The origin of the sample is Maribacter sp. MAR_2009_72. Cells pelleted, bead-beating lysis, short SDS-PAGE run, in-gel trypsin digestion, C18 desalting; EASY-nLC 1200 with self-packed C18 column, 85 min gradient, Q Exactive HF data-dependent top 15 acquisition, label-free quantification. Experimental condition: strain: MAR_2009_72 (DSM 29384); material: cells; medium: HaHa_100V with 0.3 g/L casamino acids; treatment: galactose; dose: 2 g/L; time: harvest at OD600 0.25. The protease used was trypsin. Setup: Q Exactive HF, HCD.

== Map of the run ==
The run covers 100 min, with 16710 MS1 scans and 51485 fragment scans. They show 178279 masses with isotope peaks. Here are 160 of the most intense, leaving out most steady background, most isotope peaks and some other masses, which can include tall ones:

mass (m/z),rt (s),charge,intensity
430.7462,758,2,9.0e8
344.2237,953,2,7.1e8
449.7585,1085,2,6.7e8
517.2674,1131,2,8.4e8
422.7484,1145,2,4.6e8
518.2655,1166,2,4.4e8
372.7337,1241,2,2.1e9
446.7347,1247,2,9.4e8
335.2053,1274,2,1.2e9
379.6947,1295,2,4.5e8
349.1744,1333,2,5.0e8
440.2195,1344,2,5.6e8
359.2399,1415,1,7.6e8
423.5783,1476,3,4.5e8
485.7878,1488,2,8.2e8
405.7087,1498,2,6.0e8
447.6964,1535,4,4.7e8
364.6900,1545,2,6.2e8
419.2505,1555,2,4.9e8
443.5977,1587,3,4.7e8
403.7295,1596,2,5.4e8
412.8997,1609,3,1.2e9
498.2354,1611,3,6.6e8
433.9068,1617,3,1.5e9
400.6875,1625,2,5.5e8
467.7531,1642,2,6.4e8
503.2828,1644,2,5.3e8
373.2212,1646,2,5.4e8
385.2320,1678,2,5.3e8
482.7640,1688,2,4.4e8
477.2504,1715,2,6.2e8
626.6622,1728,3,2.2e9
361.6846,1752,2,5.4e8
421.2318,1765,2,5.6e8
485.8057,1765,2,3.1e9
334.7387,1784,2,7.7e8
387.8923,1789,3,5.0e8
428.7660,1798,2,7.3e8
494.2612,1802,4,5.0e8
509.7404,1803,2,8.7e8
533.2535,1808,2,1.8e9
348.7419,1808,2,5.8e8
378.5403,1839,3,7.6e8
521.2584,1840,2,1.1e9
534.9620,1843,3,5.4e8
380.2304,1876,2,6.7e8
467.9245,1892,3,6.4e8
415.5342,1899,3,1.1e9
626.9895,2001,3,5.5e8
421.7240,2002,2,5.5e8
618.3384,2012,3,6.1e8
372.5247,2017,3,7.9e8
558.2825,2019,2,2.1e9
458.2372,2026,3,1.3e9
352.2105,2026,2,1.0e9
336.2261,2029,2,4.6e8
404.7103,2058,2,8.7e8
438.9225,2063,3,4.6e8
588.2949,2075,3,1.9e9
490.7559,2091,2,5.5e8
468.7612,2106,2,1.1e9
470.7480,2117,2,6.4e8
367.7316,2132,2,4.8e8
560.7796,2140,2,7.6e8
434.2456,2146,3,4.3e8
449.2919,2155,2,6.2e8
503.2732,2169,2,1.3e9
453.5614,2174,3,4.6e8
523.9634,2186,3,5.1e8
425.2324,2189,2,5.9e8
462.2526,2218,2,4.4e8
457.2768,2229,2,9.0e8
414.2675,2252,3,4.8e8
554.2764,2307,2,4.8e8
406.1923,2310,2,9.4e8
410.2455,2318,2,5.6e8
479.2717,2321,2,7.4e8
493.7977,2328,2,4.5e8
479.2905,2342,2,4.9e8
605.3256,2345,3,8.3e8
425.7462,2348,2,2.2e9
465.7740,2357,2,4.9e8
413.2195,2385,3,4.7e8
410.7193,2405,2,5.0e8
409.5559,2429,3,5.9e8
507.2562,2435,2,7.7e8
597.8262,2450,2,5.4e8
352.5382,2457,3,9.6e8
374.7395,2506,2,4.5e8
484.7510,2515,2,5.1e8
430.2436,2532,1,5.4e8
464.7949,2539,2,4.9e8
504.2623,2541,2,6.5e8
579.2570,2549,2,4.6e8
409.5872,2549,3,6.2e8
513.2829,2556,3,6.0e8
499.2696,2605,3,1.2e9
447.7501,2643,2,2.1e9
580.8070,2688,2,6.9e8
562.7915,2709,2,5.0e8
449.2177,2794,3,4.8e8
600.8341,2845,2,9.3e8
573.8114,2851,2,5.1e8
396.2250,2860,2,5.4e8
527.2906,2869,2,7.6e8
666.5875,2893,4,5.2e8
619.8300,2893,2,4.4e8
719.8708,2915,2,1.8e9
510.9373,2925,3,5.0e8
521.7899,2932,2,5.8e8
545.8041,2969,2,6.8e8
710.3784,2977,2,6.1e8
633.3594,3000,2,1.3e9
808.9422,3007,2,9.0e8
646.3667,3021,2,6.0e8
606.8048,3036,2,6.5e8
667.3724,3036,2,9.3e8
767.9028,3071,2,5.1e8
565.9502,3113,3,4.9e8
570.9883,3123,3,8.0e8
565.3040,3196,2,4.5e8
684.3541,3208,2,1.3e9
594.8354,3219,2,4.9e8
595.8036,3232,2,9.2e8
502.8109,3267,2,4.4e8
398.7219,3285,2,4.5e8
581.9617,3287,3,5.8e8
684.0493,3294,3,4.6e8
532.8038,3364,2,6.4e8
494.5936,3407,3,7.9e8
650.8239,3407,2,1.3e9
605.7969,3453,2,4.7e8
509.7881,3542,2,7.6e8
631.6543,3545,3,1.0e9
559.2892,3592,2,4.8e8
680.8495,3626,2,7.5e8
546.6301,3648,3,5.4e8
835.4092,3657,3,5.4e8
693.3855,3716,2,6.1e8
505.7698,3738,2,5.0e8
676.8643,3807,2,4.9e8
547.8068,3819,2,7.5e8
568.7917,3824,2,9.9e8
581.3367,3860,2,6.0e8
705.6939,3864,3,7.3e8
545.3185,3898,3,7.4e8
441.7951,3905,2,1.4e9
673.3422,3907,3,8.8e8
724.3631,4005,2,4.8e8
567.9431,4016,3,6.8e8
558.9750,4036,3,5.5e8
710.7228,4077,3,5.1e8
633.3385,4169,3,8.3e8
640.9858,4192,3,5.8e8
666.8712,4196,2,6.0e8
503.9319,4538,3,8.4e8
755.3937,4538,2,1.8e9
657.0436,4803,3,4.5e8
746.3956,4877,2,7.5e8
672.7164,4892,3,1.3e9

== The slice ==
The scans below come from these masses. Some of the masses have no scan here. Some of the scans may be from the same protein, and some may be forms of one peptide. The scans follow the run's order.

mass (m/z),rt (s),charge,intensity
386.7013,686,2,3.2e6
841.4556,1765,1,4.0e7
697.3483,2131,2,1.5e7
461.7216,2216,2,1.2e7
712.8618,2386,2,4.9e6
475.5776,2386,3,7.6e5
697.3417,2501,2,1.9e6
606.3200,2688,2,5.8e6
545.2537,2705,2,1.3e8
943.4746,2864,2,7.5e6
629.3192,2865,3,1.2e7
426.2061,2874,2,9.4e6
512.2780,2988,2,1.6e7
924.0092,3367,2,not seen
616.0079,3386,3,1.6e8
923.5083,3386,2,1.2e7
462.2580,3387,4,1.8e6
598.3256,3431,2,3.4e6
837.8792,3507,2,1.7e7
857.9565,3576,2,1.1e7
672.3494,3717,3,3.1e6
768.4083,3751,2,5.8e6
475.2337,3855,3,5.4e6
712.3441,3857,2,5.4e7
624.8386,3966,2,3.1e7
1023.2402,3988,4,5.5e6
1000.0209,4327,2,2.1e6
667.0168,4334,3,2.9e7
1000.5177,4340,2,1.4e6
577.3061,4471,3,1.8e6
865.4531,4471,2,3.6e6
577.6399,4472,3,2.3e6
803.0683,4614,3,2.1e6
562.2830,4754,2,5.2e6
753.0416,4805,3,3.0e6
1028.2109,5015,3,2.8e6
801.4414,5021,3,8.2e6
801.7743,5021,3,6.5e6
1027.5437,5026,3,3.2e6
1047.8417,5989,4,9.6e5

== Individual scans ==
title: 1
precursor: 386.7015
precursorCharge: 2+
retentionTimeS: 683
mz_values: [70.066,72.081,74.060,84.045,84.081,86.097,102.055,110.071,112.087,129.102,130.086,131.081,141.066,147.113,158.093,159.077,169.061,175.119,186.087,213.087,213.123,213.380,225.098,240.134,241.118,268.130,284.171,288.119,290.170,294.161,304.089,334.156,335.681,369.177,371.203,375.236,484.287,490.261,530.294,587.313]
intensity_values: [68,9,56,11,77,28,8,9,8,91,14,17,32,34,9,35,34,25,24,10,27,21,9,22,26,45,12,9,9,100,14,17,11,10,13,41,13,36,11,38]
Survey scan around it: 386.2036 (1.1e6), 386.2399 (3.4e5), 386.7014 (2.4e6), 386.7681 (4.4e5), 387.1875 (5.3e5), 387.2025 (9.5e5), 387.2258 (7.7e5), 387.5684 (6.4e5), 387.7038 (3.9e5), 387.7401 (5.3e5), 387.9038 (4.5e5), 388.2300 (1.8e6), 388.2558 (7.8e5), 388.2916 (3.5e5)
Sequence: ANPDVTR
Probability correct: 65%
Other contenders: other 35%
Fragment assignments:
* 70.066 = imm P
* 72.081 = imm V
* 74.060 = imm T
* 112.087 = imm R-NH3
* 158.093 = a2
* 169.061 = b2-NH3
* 175.119 = y1
* 186.087 = b2
* 294.161 = y5^2+
* 375.236 = y3
* 490.261 = y4
* 587.313 = y5

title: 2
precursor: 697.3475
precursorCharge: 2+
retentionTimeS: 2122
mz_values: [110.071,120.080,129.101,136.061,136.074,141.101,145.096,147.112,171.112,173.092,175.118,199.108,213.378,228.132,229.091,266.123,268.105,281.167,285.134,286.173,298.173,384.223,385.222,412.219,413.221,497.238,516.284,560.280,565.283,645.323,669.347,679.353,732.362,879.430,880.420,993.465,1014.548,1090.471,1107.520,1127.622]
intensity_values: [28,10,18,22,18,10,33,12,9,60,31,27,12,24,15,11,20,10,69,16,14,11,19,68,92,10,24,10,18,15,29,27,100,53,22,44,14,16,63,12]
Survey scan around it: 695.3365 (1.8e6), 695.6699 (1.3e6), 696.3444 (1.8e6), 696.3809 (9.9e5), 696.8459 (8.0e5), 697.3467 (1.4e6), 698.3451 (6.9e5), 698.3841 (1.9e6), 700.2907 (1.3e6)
Sequence: TAINNFSENNIR picked at isotope +1
Probability correct: 99%
Fragment assignments:
* 120.080 = imm F
* 145.096 = a2
* 173.092 = b2
* 175.118 = y1
* 228.132 = internal-IN
* 229.091 = internal-NN
* 286.173 = b3
* 385.222 = y3-NH3
* 497.238 = y8^2+
* 516.284 = y4
* 645.323 = y5
* 732.362 = y6
* 879.430 = y7
* 993.465 = y8
* 1090.471 = y9-NH3
* 1107.520 = y9

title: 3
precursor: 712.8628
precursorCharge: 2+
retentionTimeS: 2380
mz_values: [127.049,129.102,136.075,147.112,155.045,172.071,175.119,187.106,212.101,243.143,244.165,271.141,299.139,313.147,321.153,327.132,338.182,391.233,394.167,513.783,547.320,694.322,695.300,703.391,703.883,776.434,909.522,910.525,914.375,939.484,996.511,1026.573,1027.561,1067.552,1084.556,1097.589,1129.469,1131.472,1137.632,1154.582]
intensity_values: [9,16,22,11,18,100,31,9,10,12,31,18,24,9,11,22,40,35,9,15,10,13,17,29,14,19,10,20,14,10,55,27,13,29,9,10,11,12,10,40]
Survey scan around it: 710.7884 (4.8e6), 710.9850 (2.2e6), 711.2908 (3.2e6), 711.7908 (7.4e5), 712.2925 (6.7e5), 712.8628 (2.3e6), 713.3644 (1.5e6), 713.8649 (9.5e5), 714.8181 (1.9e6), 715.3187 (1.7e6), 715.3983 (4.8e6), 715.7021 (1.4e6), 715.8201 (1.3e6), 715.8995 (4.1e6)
Sequence: GNVSAGYTQGVFPK
Probability correct: 99%
Fragment assignments:
* 129.102 = y1-H2O
* 136.075 = imm Y
* 147.112 = y1
* 155.045 = b2-NH3
* 172.071 = b2
* 187.106 = internal-VS
* 243.143 = a3
* 244.165 = y2
* 271.141 = b3
* 391.233 = y3
* 547.320 = y5
* 776.434 = y7
* 939.484 = y8
* 996.511 = y9
* 1067.552 = y10
* 1154.582 = y11

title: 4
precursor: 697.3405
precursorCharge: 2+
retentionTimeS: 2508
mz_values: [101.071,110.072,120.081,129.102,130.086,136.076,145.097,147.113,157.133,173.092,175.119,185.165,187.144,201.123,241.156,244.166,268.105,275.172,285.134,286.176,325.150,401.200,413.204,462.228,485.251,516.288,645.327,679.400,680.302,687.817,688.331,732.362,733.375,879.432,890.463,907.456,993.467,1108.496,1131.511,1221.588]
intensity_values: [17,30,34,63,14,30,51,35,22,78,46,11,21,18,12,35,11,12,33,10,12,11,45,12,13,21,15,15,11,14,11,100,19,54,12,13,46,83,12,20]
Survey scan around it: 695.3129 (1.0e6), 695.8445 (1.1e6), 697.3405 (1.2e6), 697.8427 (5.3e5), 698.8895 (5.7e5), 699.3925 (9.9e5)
Sequence: TAIN[+0.9840]NFSENNIR
Probability correct: 99%
Fragment assignments:
* 120.081 = imm F
* 145.097 = a2
* 173.092 = b2
* 175.119 = y1
* 286.176 = b3
* 401.200 = b4
* 516.288 = y4
* 645.327 = y5
* 688.331 = prec-H2O^2+
* 732.362 = y6
* 879.432 = y7
* 993.467 = y8
* 1108.496 = y9
* 1221.588 = y10

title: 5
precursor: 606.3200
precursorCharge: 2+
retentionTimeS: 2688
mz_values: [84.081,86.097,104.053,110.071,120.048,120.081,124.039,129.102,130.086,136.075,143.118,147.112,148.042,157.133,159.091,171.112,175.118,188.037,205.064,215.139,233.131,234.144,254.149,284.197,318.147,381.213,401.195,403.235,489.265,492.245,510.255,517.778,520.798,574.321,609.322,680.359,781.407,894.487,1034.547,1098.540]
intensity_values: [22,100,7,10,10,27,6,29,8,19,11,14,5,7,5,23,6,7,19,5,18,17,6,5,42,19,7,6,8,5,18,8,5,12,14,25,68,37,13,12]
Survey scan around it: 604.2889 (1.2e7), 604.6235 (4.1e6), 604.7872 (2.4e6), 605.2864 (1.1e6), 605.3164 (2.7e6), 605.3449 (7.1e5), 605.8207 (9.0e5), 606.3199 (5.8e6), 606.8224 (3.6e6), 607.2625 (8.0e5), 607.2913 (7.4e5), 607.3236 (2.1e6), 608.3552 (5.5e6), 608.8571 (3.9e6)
Sequence: IGM[+15.9949]ITAVEFSK
Probability correct: 99%
Fragment assignments:
* 84.081 = imm K-NH3
* 86.097 = imm L/I
* 104.053 = imm M
* 120.081 = imm F
* 129.102 = y1-H2O
* 130.086 = y1-NH3
* 143.118 = a2
* 147.112 = y1
* 171.112 = b2
* 205.064 = internal-GM[+15.9949]
* 215.139 = internal-IT
* 234.144 = y2
* 254.149 = b3-CH4SO
* 318.147 = b3
* 381.213 = y3
* 492.245 = y4-H2O
* 510.255 = y4
* 574.321 = prec-CH4SO^2+
* 609.322 = y5
* 680.359 = y6
* 781.407 = y7
* 894.487 = y8
* 1034.547 = y10-CH4SO
* 1098.540 = y10

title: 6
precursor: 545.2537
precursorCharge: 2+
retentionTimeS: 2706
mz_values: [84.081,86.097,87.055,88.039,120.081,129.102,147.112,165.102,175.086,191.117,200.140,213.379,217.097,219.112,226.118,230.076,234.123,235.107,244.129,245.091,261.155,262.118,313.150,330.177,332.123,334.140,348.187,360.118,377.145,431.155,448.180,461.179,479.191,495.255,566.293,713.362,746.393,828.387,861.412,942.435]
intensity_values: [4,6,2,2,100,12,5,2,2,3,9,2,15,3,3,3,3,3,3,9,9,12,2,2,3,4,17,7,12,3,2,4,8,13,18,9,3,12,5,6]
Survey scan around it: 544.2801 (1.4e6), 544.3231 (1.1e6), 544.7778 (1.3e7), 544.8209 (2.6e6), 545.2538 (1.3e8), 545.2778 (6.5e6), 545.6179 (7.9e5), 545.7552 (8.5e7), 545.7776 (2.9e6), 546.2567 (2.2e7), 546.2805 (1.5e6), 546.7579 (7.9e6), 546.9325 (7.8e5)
Sequence: FNDFAFSNK
Probability correct: 99%
Fragment assignments:
* 84.081 = imm K-NH3
* 87.055 = imm N
* 88.039 = imm D
* 120.081 = imm F
* 129.102 = y1-H2O
* 147.112 = y1
* 191.117 = internal-FA-CO
* 217.097 = internal-FS-H2O
* 219.112 = internal-FA
* 230.076 = internal-ND
* 234.123 = a2
* 235.107 = internal-FS
* 244.129 = y2-NH3
* 245.091 = b2-NH3
* 261.155 = y2
* 262.118 = b2
* 330.177 = y3-H2O
* 334.140 = internal-DFA
* 348.187 = y3
* 360.118 = b3-NH3
* 377.145 = b3
* 448.180 = internal-NDFA
* 495.255 = y4
* 566.293 = y5
* 713.362 = y6
* 828.387 = y7
* 942.435 = y8

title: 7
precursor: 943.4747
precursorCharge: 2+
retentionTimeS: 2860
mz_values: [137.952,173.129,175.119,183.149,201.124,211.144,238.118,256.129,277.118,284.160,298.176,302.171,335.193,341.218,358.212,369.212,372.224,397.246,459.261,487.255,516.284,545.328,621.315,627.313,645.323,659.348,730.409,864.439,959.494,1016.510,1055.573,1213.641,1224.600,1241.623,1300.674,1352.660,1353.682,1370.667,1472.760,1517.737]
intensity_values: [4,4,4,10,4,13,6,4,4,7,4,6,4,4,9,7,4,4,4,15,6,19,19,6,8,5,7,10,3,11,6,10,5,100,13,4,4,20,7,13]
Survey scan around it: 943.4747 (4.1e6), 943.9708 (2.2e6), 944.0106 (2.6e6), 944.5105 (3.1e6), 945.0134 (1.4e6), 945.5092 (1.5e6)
Sequence: ASPLFEPQGSNVNQLER
Probability correct: 99%
Fragment assignments:
* 175.119 = y1
* 183.149 = internal-PL-CO
* 211.144 = internal-PL
* 238.118 = b3-H2O
* 256.129 = b3
* 277.118 = internal-FE
* 298.176 = internal-SPL
* 341.218 = a4
* 358.212 = internal-PLF
* 369.212 = b4
* 487.255 = internal-PLFE
* 516.284 = b5
* 621.315 = y11^2+
* 627.313 = b6-H2O
* 645.323 = b6
* 659.348 = y5
* 864.439 = y15^2+
* 959.494 = y8
* 1016.510 = y9
* 1224.600 = y11-NH3
* 1241.623 = y11
* 1352.660 = y12-H2O
* 1370.667 = y12
* 1517.737 = y13
Probable co-eluting peptide: TVTITASGTLPDGQPITSK, charge 2, m/z 944.01; its peaks: b2 201.124, b3 302.171, y3 335.193, y5 545.328, y7 730.409, y10 1055.573, y12 1213.641, y13 1300.674, y15 1472.760

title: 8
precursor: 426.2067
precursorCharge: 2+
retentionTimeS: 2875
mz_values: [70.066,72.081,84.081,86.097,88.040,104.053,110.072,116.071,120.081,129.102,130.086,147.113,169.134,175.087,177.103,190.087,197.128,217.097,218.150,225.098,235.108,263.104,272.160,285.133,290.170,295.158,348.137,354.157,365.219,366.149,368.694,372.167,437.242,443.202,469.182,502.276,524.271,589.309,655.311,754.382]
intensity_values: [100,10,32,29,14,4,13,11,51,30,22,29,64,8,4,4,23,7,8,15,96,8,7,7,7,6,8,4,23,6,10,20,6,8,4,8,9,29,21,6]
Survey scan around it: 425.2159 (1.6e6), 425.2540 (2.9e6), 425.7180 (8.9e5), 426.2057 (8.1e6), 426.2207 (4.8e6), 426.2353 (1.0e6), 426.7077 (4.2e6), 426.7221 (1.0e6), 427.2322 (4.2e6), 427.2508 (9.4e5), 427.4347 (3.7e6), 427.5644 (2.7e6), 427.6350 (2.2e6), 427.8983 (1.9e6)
Sequence: DFSHFAK
Probability correct: 99%
Fragment assignments:
* 84.081 = imm K-NH3
* 88.040 = a1
* 110.072 = imm H
* 120.081 = imm F
* 129.102 = y1-H2O
* 130.086 = y1-NH3
* 147.113 = y1
* 218.150 = y2
* 225.098 = internal-SH
* 235.108 = a2
* 263.104 = b2
* 285.133 = internal-HF
* 295.158 = y5^2+
* 354.157 = internal-FSH-H2O
* 365.219 = y3
* 368.694 = y6^2+
* 372.167 = internal-FSH
* 443.202 = internal-SHFA
* 469.182 = b4-H2O
* 502.276 = y4
* 589.309 = y5

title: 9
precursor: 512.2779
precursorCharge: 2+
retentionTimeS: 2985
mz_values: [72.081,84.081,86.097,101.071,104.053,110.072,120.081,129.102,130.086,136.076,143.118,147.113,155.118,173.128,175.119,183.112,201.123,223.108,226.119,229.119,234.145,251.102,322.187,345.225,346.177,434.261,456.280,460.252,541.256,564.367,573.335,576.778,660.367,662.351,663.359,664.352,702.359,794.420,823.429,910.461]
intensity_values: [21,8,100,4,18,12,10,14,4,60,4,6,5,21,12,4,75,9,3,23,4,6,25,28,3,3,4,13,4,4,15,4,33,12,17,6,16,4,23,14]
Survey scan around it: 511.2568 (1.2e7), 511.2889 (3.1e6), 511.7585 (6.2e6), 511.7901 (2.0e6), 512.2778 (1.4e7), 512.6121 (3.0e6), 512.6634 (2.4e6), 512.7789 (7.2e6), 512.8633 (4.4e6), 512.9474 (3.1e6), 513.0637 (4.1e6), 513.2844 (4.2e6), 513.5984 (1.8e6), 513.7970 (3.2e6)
Sequence: LSYSLDGLR
Probability correct: 99%
Fragment assignments:
* 86.097 = imm L/I
* 136.076 = imm Y
* 173.128 = a2
* 175.119 = y1
* 183.112 = b2-H2O
* 201.123 = b2
* 223.108 = internal-SY-CO
* 229.119 = internal-LD
* 251.102 = internal-SY
* 345.225 = y3
* 346.177 = b3-H2O
* 460.252 = y4
* 573.335 = y5
* 660.367 = y6
* 823.429 = y7
* 910.461 = y8

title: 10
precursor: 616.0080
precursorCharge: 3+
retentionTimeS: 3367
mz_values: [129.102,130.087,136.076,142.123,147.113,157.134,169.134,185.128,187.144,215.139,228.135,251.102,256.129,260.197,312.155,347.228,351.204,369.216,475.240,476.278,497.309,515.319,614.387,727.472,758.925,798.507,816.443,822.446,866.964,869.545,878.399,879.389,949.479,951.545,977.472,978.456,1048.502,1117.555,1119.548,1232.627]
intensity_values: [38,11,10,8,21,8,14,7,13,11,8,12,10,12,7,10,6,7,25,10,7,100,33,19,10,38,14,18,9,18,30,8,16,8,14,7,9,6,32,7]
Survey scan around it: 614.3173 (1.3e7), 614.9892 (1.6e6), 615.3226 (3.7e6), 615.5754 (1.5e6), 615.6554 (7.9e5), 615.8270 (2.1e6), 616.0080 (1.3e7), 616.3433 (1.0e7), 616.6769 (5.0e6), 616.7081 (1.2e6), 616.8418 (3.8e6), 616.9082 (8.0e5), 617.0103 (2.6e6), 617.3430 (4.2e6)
Sequence: LTDYRDNVAAIVPASLK
Probability correct: 99%
Fragment assignments:
* 129.102 = y1-H2O
* 130.087 = y1-NH3
* 136.076 = imm Y
* 147.113 = y1
* 157.134 = internal-AI-CO
* 185.128 = internal-AI
* 187.144 = a2
* 215.139 = b2
* 256.129 = internal-PAS
* 260.197 = y2
* 312.155 = b3-H2O
* 347.228 = y3
* 369.216 = internal-PASL
* 497.309 = y5-H2O
* 515.319 = y5
* 614.387 = y6
* 727.472 = y7
* 758.925 = y14^2+
* 798.507 = y8
* 816.443 = y15^2+
* 866.964 = y16^2+
* 869.545 = y9
* 878.399 = b7
* 949.479 = a8
* 977.472 = b8
* 1048.502 = b9
* 1119.548 = b10
* 1232.627 = b11

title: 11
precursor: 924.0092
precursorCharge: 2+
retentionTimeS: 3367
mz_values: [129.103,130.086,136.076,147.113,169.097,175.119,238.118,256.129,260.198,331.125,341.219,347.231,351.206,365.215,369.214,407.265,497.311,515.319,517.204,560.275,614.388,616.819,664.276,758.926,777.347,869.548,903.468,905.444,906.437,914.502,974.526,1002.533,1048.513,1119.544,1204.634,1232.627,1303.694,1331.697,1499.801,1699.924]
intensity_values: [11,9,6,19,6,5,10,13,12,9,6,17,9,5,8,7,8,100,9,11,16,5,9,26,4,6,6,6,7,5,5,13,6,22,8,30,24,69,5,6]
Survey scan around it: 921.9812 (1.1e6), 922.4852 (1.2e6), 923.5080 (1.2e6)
Sequence: LTDYRDNVAAIVPASLK picked at isotope +1
Probability correct: 99%
Fragment assignments:
* 129.103 = y1-H2O
* 130.086 = y1-NH3
* 136.076 = imm Y
* 147.113 = y1
* 169.097 = internal-PA
* 238.118 = internal-PAS-H2O
* 256.129 = internal-PAS
* 260.198 = y2
* 347.231 = y3
* 369.214 = internal-PASL
* 497.311 = y5-H2O
* 515.319 = y5
* 560.275 = b10^2+
* 614.388 = y6
* 616.819 = b11^2+
* 758.926 = y14^2+
* 869.548 = y9
* 914.502 = prec-H2O^2+
* 1048.513 = b9
* 1119.544 = b10
* 1204.634 = a11
* 1232.627 = b11
* 1303.694 = a12
* 1331.697 = b12

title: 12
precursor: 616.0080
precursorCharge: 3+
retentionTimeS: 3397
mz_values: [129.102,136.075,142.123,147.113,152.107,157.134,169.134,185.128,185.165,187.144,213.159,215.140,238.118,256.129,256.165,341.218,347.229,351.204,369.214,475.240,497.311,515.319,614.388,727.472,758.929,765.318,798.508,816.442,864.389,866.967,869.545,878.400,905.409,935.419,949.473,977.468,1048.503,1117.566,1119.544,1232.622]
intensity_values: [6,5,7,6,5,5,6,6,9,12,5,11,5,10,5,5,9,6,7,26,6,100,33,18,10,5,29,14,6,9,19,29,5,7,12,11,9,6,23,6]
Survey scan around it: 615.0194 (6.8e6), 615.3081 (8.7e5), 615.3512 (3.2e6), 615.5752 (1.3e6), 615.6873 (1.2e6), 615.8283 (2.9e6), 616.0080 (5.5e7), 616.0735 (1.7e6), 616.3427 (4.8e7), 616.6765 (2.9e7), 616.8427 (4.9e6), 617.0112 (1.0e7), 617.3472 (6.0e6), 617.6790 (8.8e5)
The same precursor as scan 10. Shared peaks include scan 10's y5, y6, y7, y8, y9, y14^2+, y15^2+ and y16^2+.
Sequence: LTDYRDNVAAIVPASLK
Probability correct: 99%
Fragment assignments:
* 129.102 = y1-H2O
* 136.075 = imm Y
* 147.113 = y1
* 157.134 = internal-AI-CO
* 185.128 = internal-AI
* 185.165 = internal-IV-CO
* 187.144 = a2
* 213.159 = internal-IV
* 215.140 = b2
* 238.118 = internal-PAS-H2O
* 256.129 = internal-PAS
* 256.165 = internal-AAI
* 347.229 = y3
* 369.214 = internal-PASL
* 497.311 = y5-H2O
* 515.319 = y5
* 614.388 = y6
* 727.472 = y7
* 758.929 = y14^2+
* 798.508 = y8
* 816.442 = y15^2+
* 866.967 = y16^2+
* 869.545 = y9
* 878.400 = b7
* 949.473 = a8
* 977.468 = b8
* 1048.503 = b9
* 1119.544 = b10
* 1232.622 = b11

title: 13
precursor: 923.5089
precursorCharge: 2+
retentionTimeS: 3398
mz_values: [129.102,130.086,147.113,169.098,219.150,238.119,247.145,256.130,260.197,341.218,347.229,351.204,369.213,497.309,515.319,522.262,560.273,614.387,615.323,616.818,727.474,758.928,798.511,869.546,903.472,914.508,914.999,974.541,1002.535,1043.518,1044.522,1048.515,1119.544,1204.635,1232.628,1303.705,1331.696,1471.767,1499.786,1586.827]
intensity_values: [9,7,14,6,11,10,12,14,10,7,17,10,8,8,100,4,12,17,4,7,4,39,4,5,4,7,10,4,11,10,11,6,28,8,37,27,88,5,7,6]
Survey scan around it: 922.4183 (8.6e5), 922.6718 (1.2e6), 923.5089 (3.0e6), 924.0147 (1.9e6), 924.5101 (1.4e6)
Same neutral mass as scan 10, in a different charge state. Shared peaks include scan 10's y2, y3, y5, y6, y7, y8, y9 and y14^2+.
Sequence: LTDYRDNVAAIVPASLK
Probability correct: 99%
Fragment assignments:
* 129.102 = y1-H2O
* 130.086 = y1-NH3
* 147.113 = y1
* 169.098 = internal-PA
* 238.119 = internal-PAS-H2O
* 256.130 = internal-PAS
* 260.197 = y2
* 347.229 = y3
* 369.213 = internal-PASL
* 497.309 = y5-H2O
* 515.319 = y5
* 560.273 = b10^2+
* 614.387 = y6
* 616.818 = b11^2+
* 727.474 = y7
* 758.928 = y14^2+
* 798.511 = y8
* 869.546 = y9
* 914.508 = prec-H2O^2+
* 914.999 = prec-NH3^2+
* 1048.515 = b9
* 1119.544 = b10
* 1204.635 = a11
* 1232.628 = b11
* 1303.705 = a12
* 1331.696 = b12
* 1499.786 = b14
* 1586.827 = b15

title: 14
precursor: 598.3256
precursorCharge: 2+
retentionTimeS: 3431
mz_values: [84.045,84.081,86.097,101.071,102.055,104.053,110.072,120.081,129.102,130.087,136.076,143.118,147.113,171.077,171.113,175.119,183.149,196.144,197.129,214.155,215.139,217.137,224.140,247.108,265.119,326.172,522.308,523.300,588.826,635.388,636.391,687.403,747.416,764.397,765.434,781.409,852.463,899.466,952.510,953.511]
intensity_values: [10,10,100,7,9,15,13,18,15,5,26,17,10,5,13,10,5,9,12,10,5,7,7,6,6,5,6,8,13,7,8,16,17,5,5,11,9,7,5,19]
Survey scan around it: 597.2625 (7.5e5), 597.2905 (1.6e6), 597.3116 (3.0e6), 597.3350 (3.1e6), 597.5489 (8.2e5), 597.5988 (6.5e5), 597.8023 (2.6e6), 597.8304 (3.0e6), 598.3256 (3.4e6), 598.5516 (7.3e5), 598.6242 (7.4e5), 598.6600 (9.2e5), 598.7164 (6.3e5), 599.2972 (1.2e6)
Compared with scan 5, the neutral mass is about 15.99 Da lighter. The peaks in common include that scan's b2, y1 and y7.
Sequence: IGMITAVEFSK
Probability correct: 90%
Fragment assignments:
* 84.045 = imm E-H2O
* 84.081 = imm K-NH3
* 86.097 = imm L/I
* 102.055 = imm E
* 104.053 = imm M
* 120.081 = imm F
* 129.102 = y1-H2O
* 130.087 = y1-NH3
* 143.118 = a2
* 147.113 = y1
* 171.113 = b2
* 764.397 = y7-NH3
* 781.409 = y7

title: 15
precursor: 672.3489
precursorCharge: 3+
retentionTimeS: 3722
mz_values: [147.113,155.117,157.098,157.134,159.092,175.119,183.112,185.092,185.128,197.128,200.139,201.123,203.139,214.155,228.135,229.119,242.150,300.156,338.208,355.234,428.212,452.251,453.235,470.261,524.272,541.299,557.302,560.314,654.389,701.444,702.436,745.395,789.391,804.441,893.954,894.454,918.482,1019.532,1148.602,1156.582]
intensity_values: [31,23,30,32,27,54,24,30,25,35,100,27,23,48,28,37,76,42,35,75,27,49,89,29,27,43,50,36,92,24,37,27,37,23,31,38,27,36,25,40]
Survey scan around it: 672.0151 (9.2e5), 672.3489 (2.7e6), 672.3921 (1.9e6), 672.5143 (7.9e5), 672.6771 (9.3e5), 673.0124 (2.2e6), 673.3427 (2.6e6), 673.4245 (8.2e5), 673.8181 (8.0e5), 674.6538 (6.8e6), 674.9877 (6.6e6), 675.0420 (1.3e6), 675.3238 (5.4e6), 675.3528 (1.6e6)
Sequence: no reliable match

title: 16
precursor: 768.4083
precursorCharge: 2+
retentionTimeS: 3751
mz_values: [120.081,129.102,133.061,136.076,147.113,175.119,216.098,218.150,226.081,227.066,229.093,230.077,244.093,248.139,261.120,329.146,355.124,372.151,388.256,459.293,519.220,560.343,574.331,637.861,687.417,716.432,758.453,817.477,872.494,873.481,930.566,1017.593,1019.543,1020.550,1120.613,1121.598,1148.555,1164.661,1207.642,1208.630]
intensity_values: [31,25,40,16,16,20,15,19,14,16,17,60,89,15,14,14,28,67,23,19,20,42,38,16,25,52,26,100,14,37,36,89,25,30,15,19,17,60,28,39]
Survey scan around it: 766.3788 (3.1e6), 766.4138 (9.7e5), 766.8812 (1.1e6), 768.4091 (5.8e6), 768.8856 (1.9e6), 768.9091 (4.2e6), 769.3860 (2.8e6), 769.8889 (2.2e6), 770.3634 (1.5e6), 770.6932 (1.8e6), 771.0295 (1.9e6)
Sequence: DQQFSITGVTAGLAK
Probability correct: 99%
Fragment assignments:
* 120.081 = imm F
* 129.102 = y1-H2O
* 147.113 = y1
* 216.098 = a2
* 218.150 = y2
* 226.081 = b2-H2O
* 227.066 = b2-NH3
* 244.093 = b2
* 355.124 = b3-NH3
* 372.151 = b3
* 388.256 = y4
* 459.293 = y5
* 519.220 = b4
* 560.343 = y6
* 637.861 = y13-H2O^2+
* 716.432 = y8
* 817.477 = y9
* 930.566 = y10
* 1017.593 = y11
* 1148.555 = b11
* 1164.661 = y12

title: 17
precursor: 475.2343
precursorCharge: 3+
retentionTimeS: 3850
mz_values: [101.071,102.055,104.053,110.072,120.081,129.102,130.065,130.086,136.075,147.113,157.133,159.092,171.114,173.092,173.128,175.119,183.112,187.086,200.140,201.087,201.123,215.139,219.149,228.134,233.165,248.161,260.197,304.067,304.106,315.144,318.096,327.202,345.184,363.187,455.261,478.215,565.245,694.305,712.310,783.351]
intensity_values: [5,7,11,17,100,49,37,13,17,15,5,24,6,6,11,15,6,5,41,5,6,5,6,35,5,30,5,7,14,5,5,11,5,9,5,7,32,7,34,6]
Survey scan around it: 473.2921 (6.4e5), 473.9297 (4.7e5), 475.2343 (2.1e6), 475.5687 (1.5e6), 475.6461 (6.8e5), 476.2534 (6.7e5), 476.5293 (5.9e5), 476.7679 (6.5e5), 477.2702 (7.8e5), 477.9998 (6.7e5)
Sequence: NIVQWAFSDDTK
Probability correct: 99%
Fragment assignments:
* 101.071 = imm Q
* 120.081 = imm F
* 129.102 = y1-H2O
* 130.086 = y1-NH3
* 147.113 = y1
* 159.092 = imm W
* 173.092 = y3-H2O^2+
* 200.140 = a2
* 228.134 = b2
* 248.161 = y2
* 315.144 = internal-QW
* 318.096 = internal-SDD
* 327.202 = b3
* 363.187 = y3
* 455.261 = b4
* 478.215 = y4
* 565.245 = y5
* 694.305 = y6-H2O
* 712.310 = y6
* 783.351 = y7

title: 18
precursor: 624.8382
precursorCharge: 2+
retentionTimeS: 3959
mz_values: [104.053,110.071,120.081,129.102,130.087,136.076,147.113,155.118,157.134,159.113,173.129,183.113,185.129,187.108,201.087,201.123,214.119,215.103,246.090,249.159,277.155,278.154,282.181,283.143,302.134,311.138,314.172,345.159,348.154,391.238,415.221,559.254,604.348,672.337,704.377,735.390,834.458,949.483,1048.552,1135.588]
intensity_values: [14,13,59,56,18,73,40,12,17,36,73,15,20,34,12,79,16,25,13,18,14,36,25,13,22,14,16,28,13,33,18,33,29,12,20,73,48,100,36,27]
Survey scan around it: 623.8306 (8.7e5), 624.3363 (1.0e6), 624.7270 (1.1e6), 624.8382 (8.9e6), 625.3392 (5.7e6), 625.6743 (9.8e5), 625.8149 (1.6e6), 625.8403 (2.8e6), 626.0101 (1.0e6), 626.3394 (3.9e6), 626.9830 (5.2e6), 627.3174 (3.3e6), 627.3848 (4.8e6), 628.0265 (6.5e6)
Sequence: LSVDVMNVIMK
Probability correct: 99%
Fragment assignments:
* 104.053 = imm M
* 129.102 = y1-H2O
* 130.087 = y1-NH3
* 147.113 = y1
* 159.113 = internal-SV-CO
* 173.129 = a2
* 183.113 = b2-H2O
* 187.108 = internal-SV
* 201.123 = b2
* 214.119 = internal-NV
* 215.103 = internal-VD
* 246.090 = internal-MN
* 278.154 = y2
* 282.181 = b3-H2O
* 302.134 = internal-SVD
* 314.172 = internal-VDV
* 345.159 = internal-VMN
* 391.238 = y3
* 415.221 = b4
* 604.348 = y5
* 735.390 = y6
* 834.458 = y7
* 949.483 = y8
* 1048.552 = y9
* 1135.588 = y10

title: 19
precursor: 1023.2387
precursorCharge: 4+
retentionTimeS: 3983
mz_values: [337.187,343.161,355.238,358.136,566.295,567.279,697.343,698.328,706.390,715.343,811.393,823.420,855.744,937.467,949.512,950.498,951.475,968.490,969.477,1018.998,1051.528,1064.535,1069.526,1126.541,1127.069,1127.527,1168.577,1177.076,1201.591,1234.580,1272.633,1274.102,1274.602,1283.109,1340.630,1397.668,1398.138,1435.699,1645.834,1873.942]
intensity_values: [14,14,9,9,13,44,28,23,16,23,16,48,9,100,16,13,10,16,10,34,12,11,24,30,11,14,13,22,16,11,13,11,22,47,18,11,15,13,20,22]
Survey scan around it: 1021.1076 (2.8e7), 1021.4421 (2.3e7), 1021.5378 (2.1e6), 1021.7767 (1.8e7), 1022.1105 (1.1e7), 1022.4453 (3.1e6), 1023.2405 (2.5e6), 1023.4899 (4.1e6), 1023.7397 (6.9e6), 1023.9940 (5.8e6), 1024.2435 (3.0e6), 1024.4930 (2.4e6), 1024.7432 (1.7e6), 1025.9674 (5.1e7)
Sequence: QLLNDMPGVTVQDNPDTNTYPMPIYAHDKDEVFVGR
Probability correct: 99%
Fragment assignments:
* 343.161 = internal-LND
* 355.238 = b3
* 358.136 = internal-QDN
* 566.295 = b5-H2O
* 567.279 = b5-NH3
* 697.343 = b6-H2O
* 698.328 = b6-NH3
* 706.390 = y6
* 715.343 = b6
* 823.420 = y14^2+
* 855.744 = y22^3+
* 937.467 = y16^2+
* 949.512 = y8
* 951.475 = b9-NH3
* 968.490 = b9
* 1018.998 = y17^2+
* 1051.528 = b10-H2O
* 1064.535 = y9
* 1069.526 = b10
* 1126.541 = y19^2+
* 1177.076 = y20^2+
* 1201.591 = y10
* 1234.580 = y21^2+
* 1272.633 = y11
* 1274.102 = y22-H2O^2+
* 1274.602 = y22-NH3^2+
* 1283.109 = y22^2+
* 1435.699 = y12
* 1645.834 = y14
* 1873.942 = y16

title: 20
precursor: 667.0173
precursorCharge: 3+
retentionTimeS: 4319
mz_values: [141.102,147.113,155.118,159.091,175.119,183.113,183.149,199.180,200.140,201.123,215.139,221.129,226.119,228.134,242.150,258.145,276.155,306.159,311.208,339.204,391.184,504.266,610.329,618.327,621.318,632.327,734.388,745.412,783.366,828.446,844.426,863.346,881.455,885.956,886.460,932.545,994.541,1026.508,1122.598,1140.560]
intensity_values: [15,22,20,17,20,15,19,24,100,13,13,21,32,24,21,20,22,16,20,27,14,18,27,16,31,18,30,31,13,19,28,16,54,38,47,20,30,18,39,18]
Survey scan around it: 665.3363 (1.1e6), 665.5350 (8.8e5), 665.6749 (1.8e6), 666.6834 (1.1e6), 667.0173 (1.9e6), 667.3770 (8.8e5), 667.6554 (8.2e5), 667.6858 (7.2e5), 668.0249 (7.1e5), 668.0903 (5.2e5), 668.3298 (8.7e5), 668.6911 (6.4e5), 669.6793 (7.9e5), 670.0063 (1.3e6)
Sequence: NIDARPMLDNLLQLDEK picked at isotope +1
Probability correct: 99%
Fragment assignments:
* 147.113 = y1
* 200.140 = a2
* 228.134 = b2
* 258.145 = y2-H2O
* 276.155 = y2
* 391.184 = y3
* 504.266 = y4
* 632.327 = y5
* 745.412 = y6
* 828.446 = y14^2+
* 885.956 = y15^2+
* 886.460 = y15^2+ M+1
* 1026.508 = b9
* 1140.560 = b10

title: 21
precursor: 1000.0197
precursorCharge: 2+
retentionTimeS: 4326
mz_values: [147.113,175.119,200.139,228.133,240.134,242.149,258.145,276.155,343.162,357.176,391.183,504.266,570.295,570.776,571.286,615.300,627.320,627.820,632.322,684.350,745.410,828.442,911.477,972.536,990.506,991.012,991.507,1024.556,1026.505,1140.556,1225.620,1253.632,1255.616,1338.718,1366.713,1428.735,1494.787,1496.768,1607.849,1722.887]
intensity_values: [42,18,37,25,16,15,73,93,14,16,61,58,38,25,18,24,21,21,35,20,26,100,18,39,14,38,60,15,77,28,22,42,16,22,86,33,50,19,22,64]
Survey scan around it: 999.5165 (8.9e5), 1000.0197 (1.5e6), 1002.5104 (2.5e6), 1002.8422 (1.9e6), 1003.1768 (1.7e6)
Sequence: NIDARPMLDNLLQLDEK picked at isotope +1
Probability correct: 99%
Fragment assignments:
* 147.113 = y1
* 200.139 = a2
* 228.133 = b2
* 242.149 = internal-LQ
* 258.145 = y2-H2O
* 276.155 = y2
* 343.162 = b3
* 357.176 = internal-QLD
* 391.183 = y3
* 504.266 = y4
* 570.295 = b5
* 570.776 = b10^2+
* 615.300 = y5-NH3
* 627.320 = b11^2+
* 627.820 = b11^2+ M+1
* 632.322 = y5
* 745.410 = y6
* 828.442 = y14^2+
* 911.477 = b8
* 972.536 = y8
* 990.506 = prec-H2O^2+
* 991.012 = prec-NH3^2+
* 991.507 = prec-NH3^2+ M+1
* 1026.505 = b9
* 1140.556 = b10
* 1253.632 = b11
* 1338.718 = a12
* 1366.713 = b12
* 1428.735 = y12
* 1494.787 = b13
* 1607.849 = b14
* 1722.887 = b15

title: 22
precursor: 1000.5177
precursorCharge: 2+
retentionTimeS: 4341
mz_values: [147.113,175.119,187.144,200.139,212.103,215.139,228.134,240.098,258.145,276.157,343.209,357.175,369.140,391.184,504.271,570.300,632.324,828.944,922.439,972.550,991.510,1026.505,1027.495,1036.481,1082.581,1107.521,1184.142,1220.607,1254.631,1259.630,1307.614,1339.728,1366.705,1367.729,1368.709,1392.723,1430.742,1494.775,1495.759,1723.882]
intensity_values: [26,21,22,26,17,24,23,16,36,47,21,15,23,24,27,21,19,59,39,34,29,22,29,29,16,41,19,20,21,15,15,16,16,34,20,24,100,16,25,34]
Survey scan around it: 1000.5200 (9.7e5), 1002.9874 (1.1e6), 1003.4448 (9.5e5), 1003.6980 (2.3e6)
Sequence: NIDARPMLDN[+0.9840]LLQLDEK picked at isotope +1
Probability correct: 75%
Other contenders: NIDARPMLDNLLQLDEK picked at isotope +2 10%; other 15%
The extra dalton could be deamidation or an isotope peak.
Fragment assignments for the first candidate:
* 147.113 = y1
* 200.139 = a2
* 228.134 = b2
* 258.145 = y2-H2O
* 276.157 = y2
* 357.175 = internal-QLD
* 391.184 = y3
* 504.271 = y4
* 570.300 = b5
* 632.324 = y5
* 828.944 = y14^2+
* 991.510 = prec-NH3^2+
* 1026.505 = b9
* 1254.631 = b11
* 1495.759 = b13
* 1723.882 = b15

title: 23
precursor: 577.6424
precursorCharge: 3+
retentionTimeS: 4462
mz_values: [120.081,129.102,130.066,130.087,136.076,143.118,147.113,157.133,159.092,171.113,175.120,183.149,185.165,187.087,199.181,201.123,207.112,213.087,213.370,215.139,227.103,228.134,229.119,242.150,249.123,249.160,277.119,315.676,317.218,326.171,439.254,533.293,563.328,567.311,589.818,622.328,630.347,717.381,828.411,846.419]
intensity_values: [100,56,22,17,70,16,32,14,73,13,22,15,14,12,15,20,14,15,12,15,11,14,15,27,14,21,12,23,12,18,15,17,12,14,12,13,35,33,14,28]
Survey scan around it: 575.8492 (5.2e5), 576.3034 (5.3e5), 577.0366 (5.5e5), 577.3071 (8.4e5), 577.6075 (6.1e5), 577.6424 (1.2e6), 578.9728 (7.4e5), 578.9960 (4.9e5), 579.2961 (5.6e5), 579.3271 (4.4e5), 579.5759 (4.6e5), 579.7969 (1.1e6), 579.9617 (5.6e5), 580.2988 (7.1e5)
Sequence: ETIIQLWESPSELGK picked at isotope +1
Probability correct: 90%
Fragment assignments:
* 129.102 = y1-H2O
* 130.087 = y1-NH3
* 147.113 = y1
* 159.092 = imm W
* 213.087 = b2-H2O
* 315.676 = y6^2+
* 317.218 = y3
* 326.171 = b3-H2O
* 439.254 = b4-H2O
* 533.293 = y5
* 567.311 = b5-H2O
* 630.347 = y6
* 717.381 = y7
* 828.411 = y8-H2O
* 846.419 = y8

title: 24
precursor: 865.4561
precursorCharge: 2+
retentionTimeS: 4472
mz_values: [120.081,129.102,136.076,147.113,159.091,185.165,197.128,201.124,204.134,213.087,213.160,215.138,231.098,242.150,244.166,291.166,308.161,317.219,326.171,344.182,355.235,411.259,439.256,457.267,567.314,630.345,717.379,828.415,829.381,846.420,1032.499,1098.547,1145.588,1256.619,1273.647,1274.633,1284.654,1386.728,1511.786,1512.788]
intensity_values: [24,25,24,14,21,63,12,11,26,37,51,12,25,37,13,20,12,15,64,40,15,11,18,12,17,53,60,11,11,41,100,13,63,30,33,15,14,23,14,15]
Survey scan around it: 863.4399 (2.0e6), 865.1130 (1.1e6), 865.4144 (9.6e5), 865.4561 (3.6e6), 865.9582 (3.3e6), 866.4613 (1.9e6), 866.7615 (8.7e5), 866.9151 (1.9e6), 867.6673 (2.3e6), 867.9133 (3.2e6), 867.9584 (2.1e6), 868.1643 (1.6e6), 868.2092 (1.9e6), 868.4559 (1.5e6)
Sequence: ETIIQLWESPSELGK
Probability correct: 99%
Fragment assignments:
* 129.102 = y1-H2O
* 147.113 = y1
* 159.091 = imm W
* 197.128 = internal-TI-H2O
* 204.134 = y2
* 213.087 = b2-H2O
* 215.138 = internal-TI
* 231.098 = b2
* 242.150 = internal-IQ
* 317.219 = y3
* 326.171 = b3-H2O
* 344.182 = b3
* 355.235 = internal-IIQ
* 439.256 = b4-H2O
* 457.267 = b4
* 567.314 = b5-H2O
* 630.345 = y6
* 717.379 = y7
* 828.415 = y8-H2O
* 846.420 = y8
* 1032.499 = y9
* 1145.588 = y10
* 1256.619 = y11-NH3
* 1273.647 = y11
* 1284.654 = b11
* 1386.728 = y12

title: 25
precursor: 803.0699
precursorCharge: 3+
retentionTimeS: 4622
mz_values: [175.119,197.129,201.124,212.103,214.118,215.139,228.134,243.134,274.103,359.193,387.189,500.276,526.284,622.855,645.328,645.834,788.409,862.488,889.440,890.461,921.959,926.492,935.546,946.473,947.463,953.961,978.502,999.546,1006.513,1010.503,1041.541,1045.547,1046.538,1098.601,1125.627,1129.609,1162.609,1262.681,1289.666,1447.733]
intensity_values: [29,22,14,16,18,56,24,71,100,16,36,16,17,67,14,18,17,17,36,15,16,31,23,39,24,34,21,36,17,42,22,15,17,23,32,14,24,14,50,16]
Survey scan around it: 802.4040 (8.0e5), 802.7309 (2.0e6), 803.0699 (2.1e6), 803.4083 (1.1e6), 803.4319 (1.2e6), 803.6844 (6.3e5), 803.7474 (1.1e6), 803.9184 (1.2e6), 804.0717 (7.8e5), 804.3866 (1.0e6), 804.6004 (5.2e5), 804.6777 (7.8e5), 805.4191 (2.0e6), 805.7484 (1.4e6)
Sequence: no confident match

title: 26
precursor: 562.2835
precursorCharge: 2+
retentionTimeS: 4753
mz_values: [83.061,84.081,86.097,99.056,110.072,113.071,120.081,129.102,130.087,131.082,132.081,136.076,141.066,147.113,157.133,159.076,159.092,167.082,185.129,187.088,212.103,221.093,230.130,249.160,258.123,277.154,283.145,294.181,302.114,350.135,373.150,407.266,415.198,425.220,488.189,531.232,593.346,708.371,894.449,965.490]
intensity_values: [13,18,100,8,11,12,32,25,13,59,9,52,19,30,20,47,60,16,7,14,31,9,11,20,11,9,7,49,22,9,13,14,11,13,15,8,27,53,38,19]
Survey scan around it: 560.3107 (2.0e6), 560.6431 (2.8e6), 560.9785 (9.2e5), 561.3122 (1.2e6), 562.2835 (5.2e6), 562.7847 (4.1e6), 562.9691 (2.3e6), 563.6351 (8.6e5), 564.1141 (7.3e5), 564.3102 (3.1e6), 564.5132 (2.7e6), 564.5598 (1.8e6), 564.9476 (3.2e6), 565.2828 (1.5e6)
Sequence: ASAWDWIFK
Probability correct: 99%
Fragment assignments:
* 84.081 = imm K-NH3
* 86.097 = imm L/I
* 120.081 = imm F
* 129.102 = y1-H2O
* 130.087 = y1-NH3
* 131.082 = a2
* 141.066 = b2-H2O
* 147.113 = y1
* 159.076 = b2
* 159.092 = imm W
* 212.103 = b3-H2O
* 230.130 = internal-AW-CO
* 258.123 = internal-AW
* 277.154 = y2-NH3
* 294.181 = y2
* 302.114 = internal-WD
* 373.150 = internal-AWD
* 407.266 = y3
* 415.198 = internal-DWI
* 593.346 = y4
* 708.371 = y5
* 894.449 = y6
* 965.490 = y7

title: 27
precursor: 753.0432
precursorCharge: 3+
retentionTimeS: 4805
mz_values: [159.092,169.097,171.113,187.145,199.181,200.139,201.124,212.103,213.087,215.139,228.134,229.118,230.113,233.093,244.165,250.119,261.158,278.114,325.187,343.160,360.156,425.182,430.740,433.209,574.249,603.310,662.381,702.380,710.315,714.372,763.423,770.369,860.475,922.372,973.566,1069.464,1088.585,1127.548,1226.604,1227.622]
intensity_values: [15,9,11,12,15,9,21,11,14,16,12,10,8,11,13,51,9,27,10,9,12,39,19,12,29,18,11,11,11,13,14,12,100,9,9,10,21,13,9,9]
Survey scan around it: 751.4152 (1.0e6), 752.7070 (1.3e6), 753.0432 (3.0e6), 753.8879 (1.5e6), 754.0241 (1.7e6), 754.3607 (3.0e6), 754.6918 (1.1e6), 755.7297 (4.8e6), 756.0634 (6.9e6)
Sequence: NYFLGDPDFVDIPTSSLLDK picked at isotope +1
Probability correct: 90%
Fragment assignments:
* 171.113 = internal-LG
* 201.124 = internal-SL
* 213.087 = internal-DP
* 229.118 = internal-DI
* 250.119 = a2
* 261.158 = internal-FL
* 278.114 = b2
* 360.156 = internal-PDF
* 425.182 = b3
* 430.740 = y8^2+
* 433.209 = internal-FLGD
* 574.249 = internal-PDFVD
* 710.315 = b6
* 763.423 = y7
* 860.475 = y8
* 973.566 = y9
* 1069.464 = b9
* 1088.585 = y10

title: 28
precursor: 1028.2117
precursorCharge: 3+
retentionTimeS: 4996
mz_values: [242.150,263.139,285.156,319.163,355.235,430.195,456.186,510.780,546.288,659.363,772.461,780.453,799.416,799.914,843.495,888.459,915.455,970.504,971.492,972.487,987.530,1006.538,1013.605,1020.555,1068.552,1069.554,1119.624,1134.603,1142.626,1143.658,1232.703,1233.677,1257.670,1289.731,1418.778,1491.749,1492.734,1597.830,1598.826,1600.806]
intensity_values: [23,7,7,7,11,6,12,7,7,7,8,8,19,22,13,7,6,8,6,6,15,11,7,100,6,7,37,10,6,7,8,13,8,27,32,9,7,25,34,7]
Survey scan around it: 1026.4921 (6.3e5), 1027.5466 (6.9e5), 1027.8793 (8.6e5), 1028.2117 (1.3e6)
Sequence: NSPIDFQLGIGQVIPGWDEGIALLQVGDK picked at isotope +3
Probability correct: 90%
Fragment assignments:
* 242.150 = internal-GIA
* 285.156 = internal-GQV
* 319.163 = y3
* 355.235 = internal-LLQ
* 456.186 = internal-PGWD
* 546.288 = y5
* 659.363 = y6
* 772.461 = y7
* 799.416 = y15^2+
* 799.914 = y15^2+ M+1
* 843.495 = y8
* 915.455 = b8
* 972.487 = b9
* 1013.605 = y10
* 1068.552 = b10-NH3
* 1069.554 = b10-NH3 M+1
* 1142.626 = y11
* 1257.670 = y12
* 1597.830 = y15
* 1598.826 = y15 M+1

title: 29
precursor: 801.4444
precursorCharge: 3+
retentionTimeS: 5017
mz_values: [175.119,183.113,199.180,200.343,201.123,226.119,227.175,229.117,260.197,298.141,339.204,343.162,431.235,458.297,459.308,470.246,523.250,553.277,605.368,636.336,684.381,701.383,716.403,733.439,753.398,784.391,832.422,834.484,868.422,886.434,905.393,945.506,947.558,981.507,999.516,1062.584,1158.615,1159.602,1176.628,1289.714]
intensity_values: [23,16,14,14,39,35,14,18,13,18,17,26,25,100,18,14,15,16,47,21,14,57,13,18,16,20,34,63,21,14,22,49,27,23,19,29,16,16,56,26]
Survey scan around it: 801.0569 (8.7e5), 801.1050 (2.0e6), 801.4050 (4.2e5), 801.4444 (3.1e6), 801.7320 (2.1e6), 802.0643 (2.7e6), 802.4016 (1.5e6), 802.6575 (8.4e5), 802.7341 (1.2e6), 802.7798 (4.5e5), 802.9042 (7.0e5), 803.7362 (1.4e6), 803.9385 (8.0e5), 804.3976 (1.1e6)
Sequence: EVSPQLMTIILNDLTQFPTLK picked at isotope +1
Probability correct: 99%
Fragment assignments:
* 199.180 = internal-II-CO
* 201.123 = a2
* 226.119 = internal-PQ
* 227.175 = internal-II
* 229.117 = b2
* 260.197 = y2
* 298.141 = b3-H2O
* 339.204 = internal-PQL
* 343.162 = internal-LND
* 458.297 = y4
* 470.246 = internal-PQLM
* 523.250 = b5-H2O
* 605.368 = y5
* 636.336 = b6-H2O
* 716.403 = y6-NH3
* 834.484 = y7
* 868.422 = b8-H2O
* 886.434 = b8
* 947.558 = y8
* 981.507 = b9-H2O
* 999.516 = b9
* 1062.584 = y9
* 1158.615 = y10-H2O
* 1159.602 = y10-NH3
* 1176.628 = y10
* 1289.714 = y11

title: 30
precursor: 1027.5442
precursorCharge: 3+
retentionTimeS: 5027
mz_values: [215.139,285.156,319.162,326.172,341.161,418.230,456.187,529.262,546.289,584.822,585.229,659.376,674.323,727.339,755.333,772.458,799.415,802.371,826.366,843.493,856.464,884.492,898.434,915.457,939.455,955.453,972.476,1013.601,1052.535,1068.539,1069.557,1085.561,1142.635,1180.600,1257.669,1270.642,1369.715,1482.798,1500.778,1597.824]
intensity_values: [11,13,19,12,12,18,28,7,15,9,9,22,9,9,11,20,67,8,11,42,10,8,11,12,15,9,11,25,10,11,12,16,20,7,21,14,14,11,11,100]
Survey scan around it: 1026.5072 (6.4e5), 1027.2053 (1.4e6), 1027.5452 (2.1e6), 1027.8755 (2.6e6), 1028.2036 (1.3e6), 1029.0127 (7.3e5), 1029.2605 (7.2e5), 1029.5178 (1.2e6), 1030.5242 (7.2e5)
Sequence: NSPIDFQLGIGQVIPGWDEGIALLQVGDK picked at isotope +1
Probability correct: 99%
Fragment assignments:
* 285.156 = internal-GQV
* 319.162 = y3
* 326.172 = internal-PID
* 341.161 = internal-PGW
* 418.230 = y4
* 456.187 = internal-PGWD
* 529.262 = y5-NH3
* 546.289 = y5
* 585.229 = internal-PGWDE
* 659.376 = y6
* 772.458 = y7
* 799.415 = y15^2+
* 802.371 = b7
* 843.493 = y8
* 898.434 = b8-NH3
* 915.457 = b8
* 955.453 = b9-NH3
* 972.476 = b9
* 1013.601 = y10
* 1068.539 = b10-NH3
* 1085.561 = b10
* 1142.635 = y11
* 1257.669 = y12
* 1270.642 = b12
* 1369.715 = b13
* 1482.798 = b14
* 1500.778 = y14
* 1597.824 = y15

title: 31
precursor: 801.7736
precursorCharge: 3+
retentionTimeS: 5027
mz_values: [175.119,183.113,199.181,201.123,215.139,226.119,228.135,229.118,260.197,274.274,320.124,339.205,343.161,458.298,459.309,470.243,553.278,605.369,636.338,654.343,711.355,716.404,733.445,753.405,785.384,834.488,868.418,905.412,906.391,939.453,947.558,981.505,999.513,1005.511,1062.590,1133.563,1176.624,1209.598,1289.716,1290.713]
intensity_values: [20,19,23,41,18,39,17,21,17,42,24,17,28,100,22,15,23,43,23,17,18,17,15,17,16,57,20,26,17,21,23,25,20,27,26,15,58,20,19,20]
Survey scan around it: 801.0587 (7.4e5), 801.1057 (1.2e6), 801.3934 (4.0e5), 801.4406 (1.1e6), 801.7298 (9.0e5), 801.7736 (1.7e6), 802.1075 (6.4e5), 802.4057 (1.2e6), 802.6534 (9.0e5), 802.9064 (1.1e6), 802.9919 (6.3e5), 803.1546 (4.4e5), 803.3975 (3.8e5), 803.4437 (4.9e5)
Sequence: EVSPQLMTIILNDLTQFPTLK picked at isotope +2
Probability correct: 99%
Fragment assignments:
* 201.123 = a2
* 215.139 = internal-TI
* 226.119 = internal-PQ
* 228.135 = internal-LN
* 229.118 = b2
* 260.197 = y2
* 339.205 = internal-PQL
* 343.161 = internal-LND
* 458.298 = y4
* 470.243 = internal-PQLM
* 605.369 = y5
* 636.338 = b6-H2O
* 654.343 = b6
* 716.404 = y6-NH3
* 785.384 = b7
* 834.488 = y7
* 868.418 = b8-H2O
* 947.558 = y8
* 981.505 = b9-H2O
* 999.513 = b9
* 1062.590 = y9
* 1176.624 = y10
* 1289.716 = y11
* 1290.713 = y11 M+1

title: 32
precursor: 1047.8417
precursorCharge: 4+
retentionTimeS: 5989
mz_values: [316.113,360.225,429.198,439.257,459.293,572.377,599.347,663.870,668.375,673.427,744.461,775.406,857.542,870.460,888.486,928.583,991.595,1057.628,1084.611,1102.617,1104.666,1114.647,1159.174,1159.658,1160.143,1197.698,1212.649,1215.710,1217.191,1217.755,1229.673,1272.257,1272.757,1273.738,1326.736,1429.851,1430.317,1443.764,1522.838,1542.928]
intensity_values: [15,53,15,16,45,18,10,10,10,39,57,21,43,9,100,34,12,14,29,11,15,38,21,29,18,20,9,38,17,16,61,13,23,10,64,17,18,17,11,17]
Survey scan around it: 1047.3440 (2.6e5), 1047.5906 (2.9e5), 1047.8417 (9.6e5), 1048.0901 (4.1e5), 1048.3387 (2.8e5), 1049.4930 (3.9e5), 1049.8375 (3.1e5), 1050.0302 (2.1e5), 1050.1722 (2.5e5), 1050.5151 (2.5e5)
Sequence: unknown

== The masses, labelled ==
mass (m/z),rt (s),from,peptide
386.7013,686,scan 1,ANPDVTR (uncertain)
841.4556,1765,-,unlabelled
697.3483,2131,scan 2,TAINNFSENNIR picked at isotope +1
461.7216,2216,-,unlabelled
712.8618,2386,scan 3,GNVSAGYTQGVFPK
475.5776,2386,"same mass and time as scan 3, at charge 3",GNVSAGYTQGVFPK
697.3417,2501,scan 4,TAIN[+0.9840]NFSENNIR
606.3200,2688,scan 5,IGM[+15.9949]ITAVEFSK
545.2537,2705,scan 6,FNDFAFSNK
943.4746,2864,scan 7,ASPLFEPQGSNVNQLER
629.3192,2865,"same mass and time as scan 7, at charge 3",ASPLFEPQGSNVNQLER
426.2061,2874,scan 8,DFSHFAK
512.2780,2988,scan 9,LSYSLDGLR
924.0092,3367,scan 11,LTDYRDNVAAIVPASLK picked at isotope +1
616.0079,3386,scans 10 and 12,LTDYRDNVAAIVPASLK
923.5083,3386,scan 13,LTDYRDNVAAIVPASLK
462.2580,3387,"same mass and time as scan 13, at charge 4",LTDYRDNVAAIVPASLK
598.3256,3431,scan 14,IGMITAVEFSK
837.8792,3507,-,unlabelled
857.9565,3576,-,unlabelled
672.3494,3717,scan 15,unlabelled
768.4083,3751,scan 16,DQQFSITGVTAGLAK
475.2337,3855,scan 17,NIVQWAFSDDTK
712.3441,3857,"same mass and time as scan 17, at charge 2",NIVQWAFSDDTK
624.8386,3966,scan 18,LSVDVMNVIMK
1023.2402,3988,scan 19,QLLNDMPGVTVQDNPDTNTYPMPIYAHDKDEVFVGR
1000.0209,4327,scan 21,NIDARPMLDNLLQLDEK picked at isotope +1
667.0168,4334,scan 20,NIDARPMLDNLLQLDEK picked at isotope +1
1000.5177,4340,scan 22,NIDARPMLDN[+0.9840]LLQLDEK picked at isotope +1 (uncertain)
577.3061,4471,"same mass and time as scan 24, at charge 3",ETIIQLWESPSELGK
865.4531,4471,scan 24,ETIIQLWESPSELGK
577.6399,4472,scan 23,ETIIQLWESPSELGK picked at isotope +1
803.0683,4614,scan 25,unlabelled
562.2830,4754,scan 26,ASAWDWIFK
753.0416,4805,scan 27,NYFLGDPDFVDIPTSSLLDK picked at isotope +1
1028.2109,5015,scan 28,NSPIDFQLGIGQVIPGWDEGIALLQVGDK picked at isotope +3
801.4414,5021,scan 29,EVSPQLMTIILNDLTQFPTLK picked at isotope +1
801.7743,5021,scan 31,EVSPQLMTIILNDLTQFPTLK picked at isotope +2
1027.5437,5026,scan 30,NSPIDFQLGIGQVIPGWDEGIALLQVGDK picked at isotope +1
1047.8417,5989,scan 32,unlabelled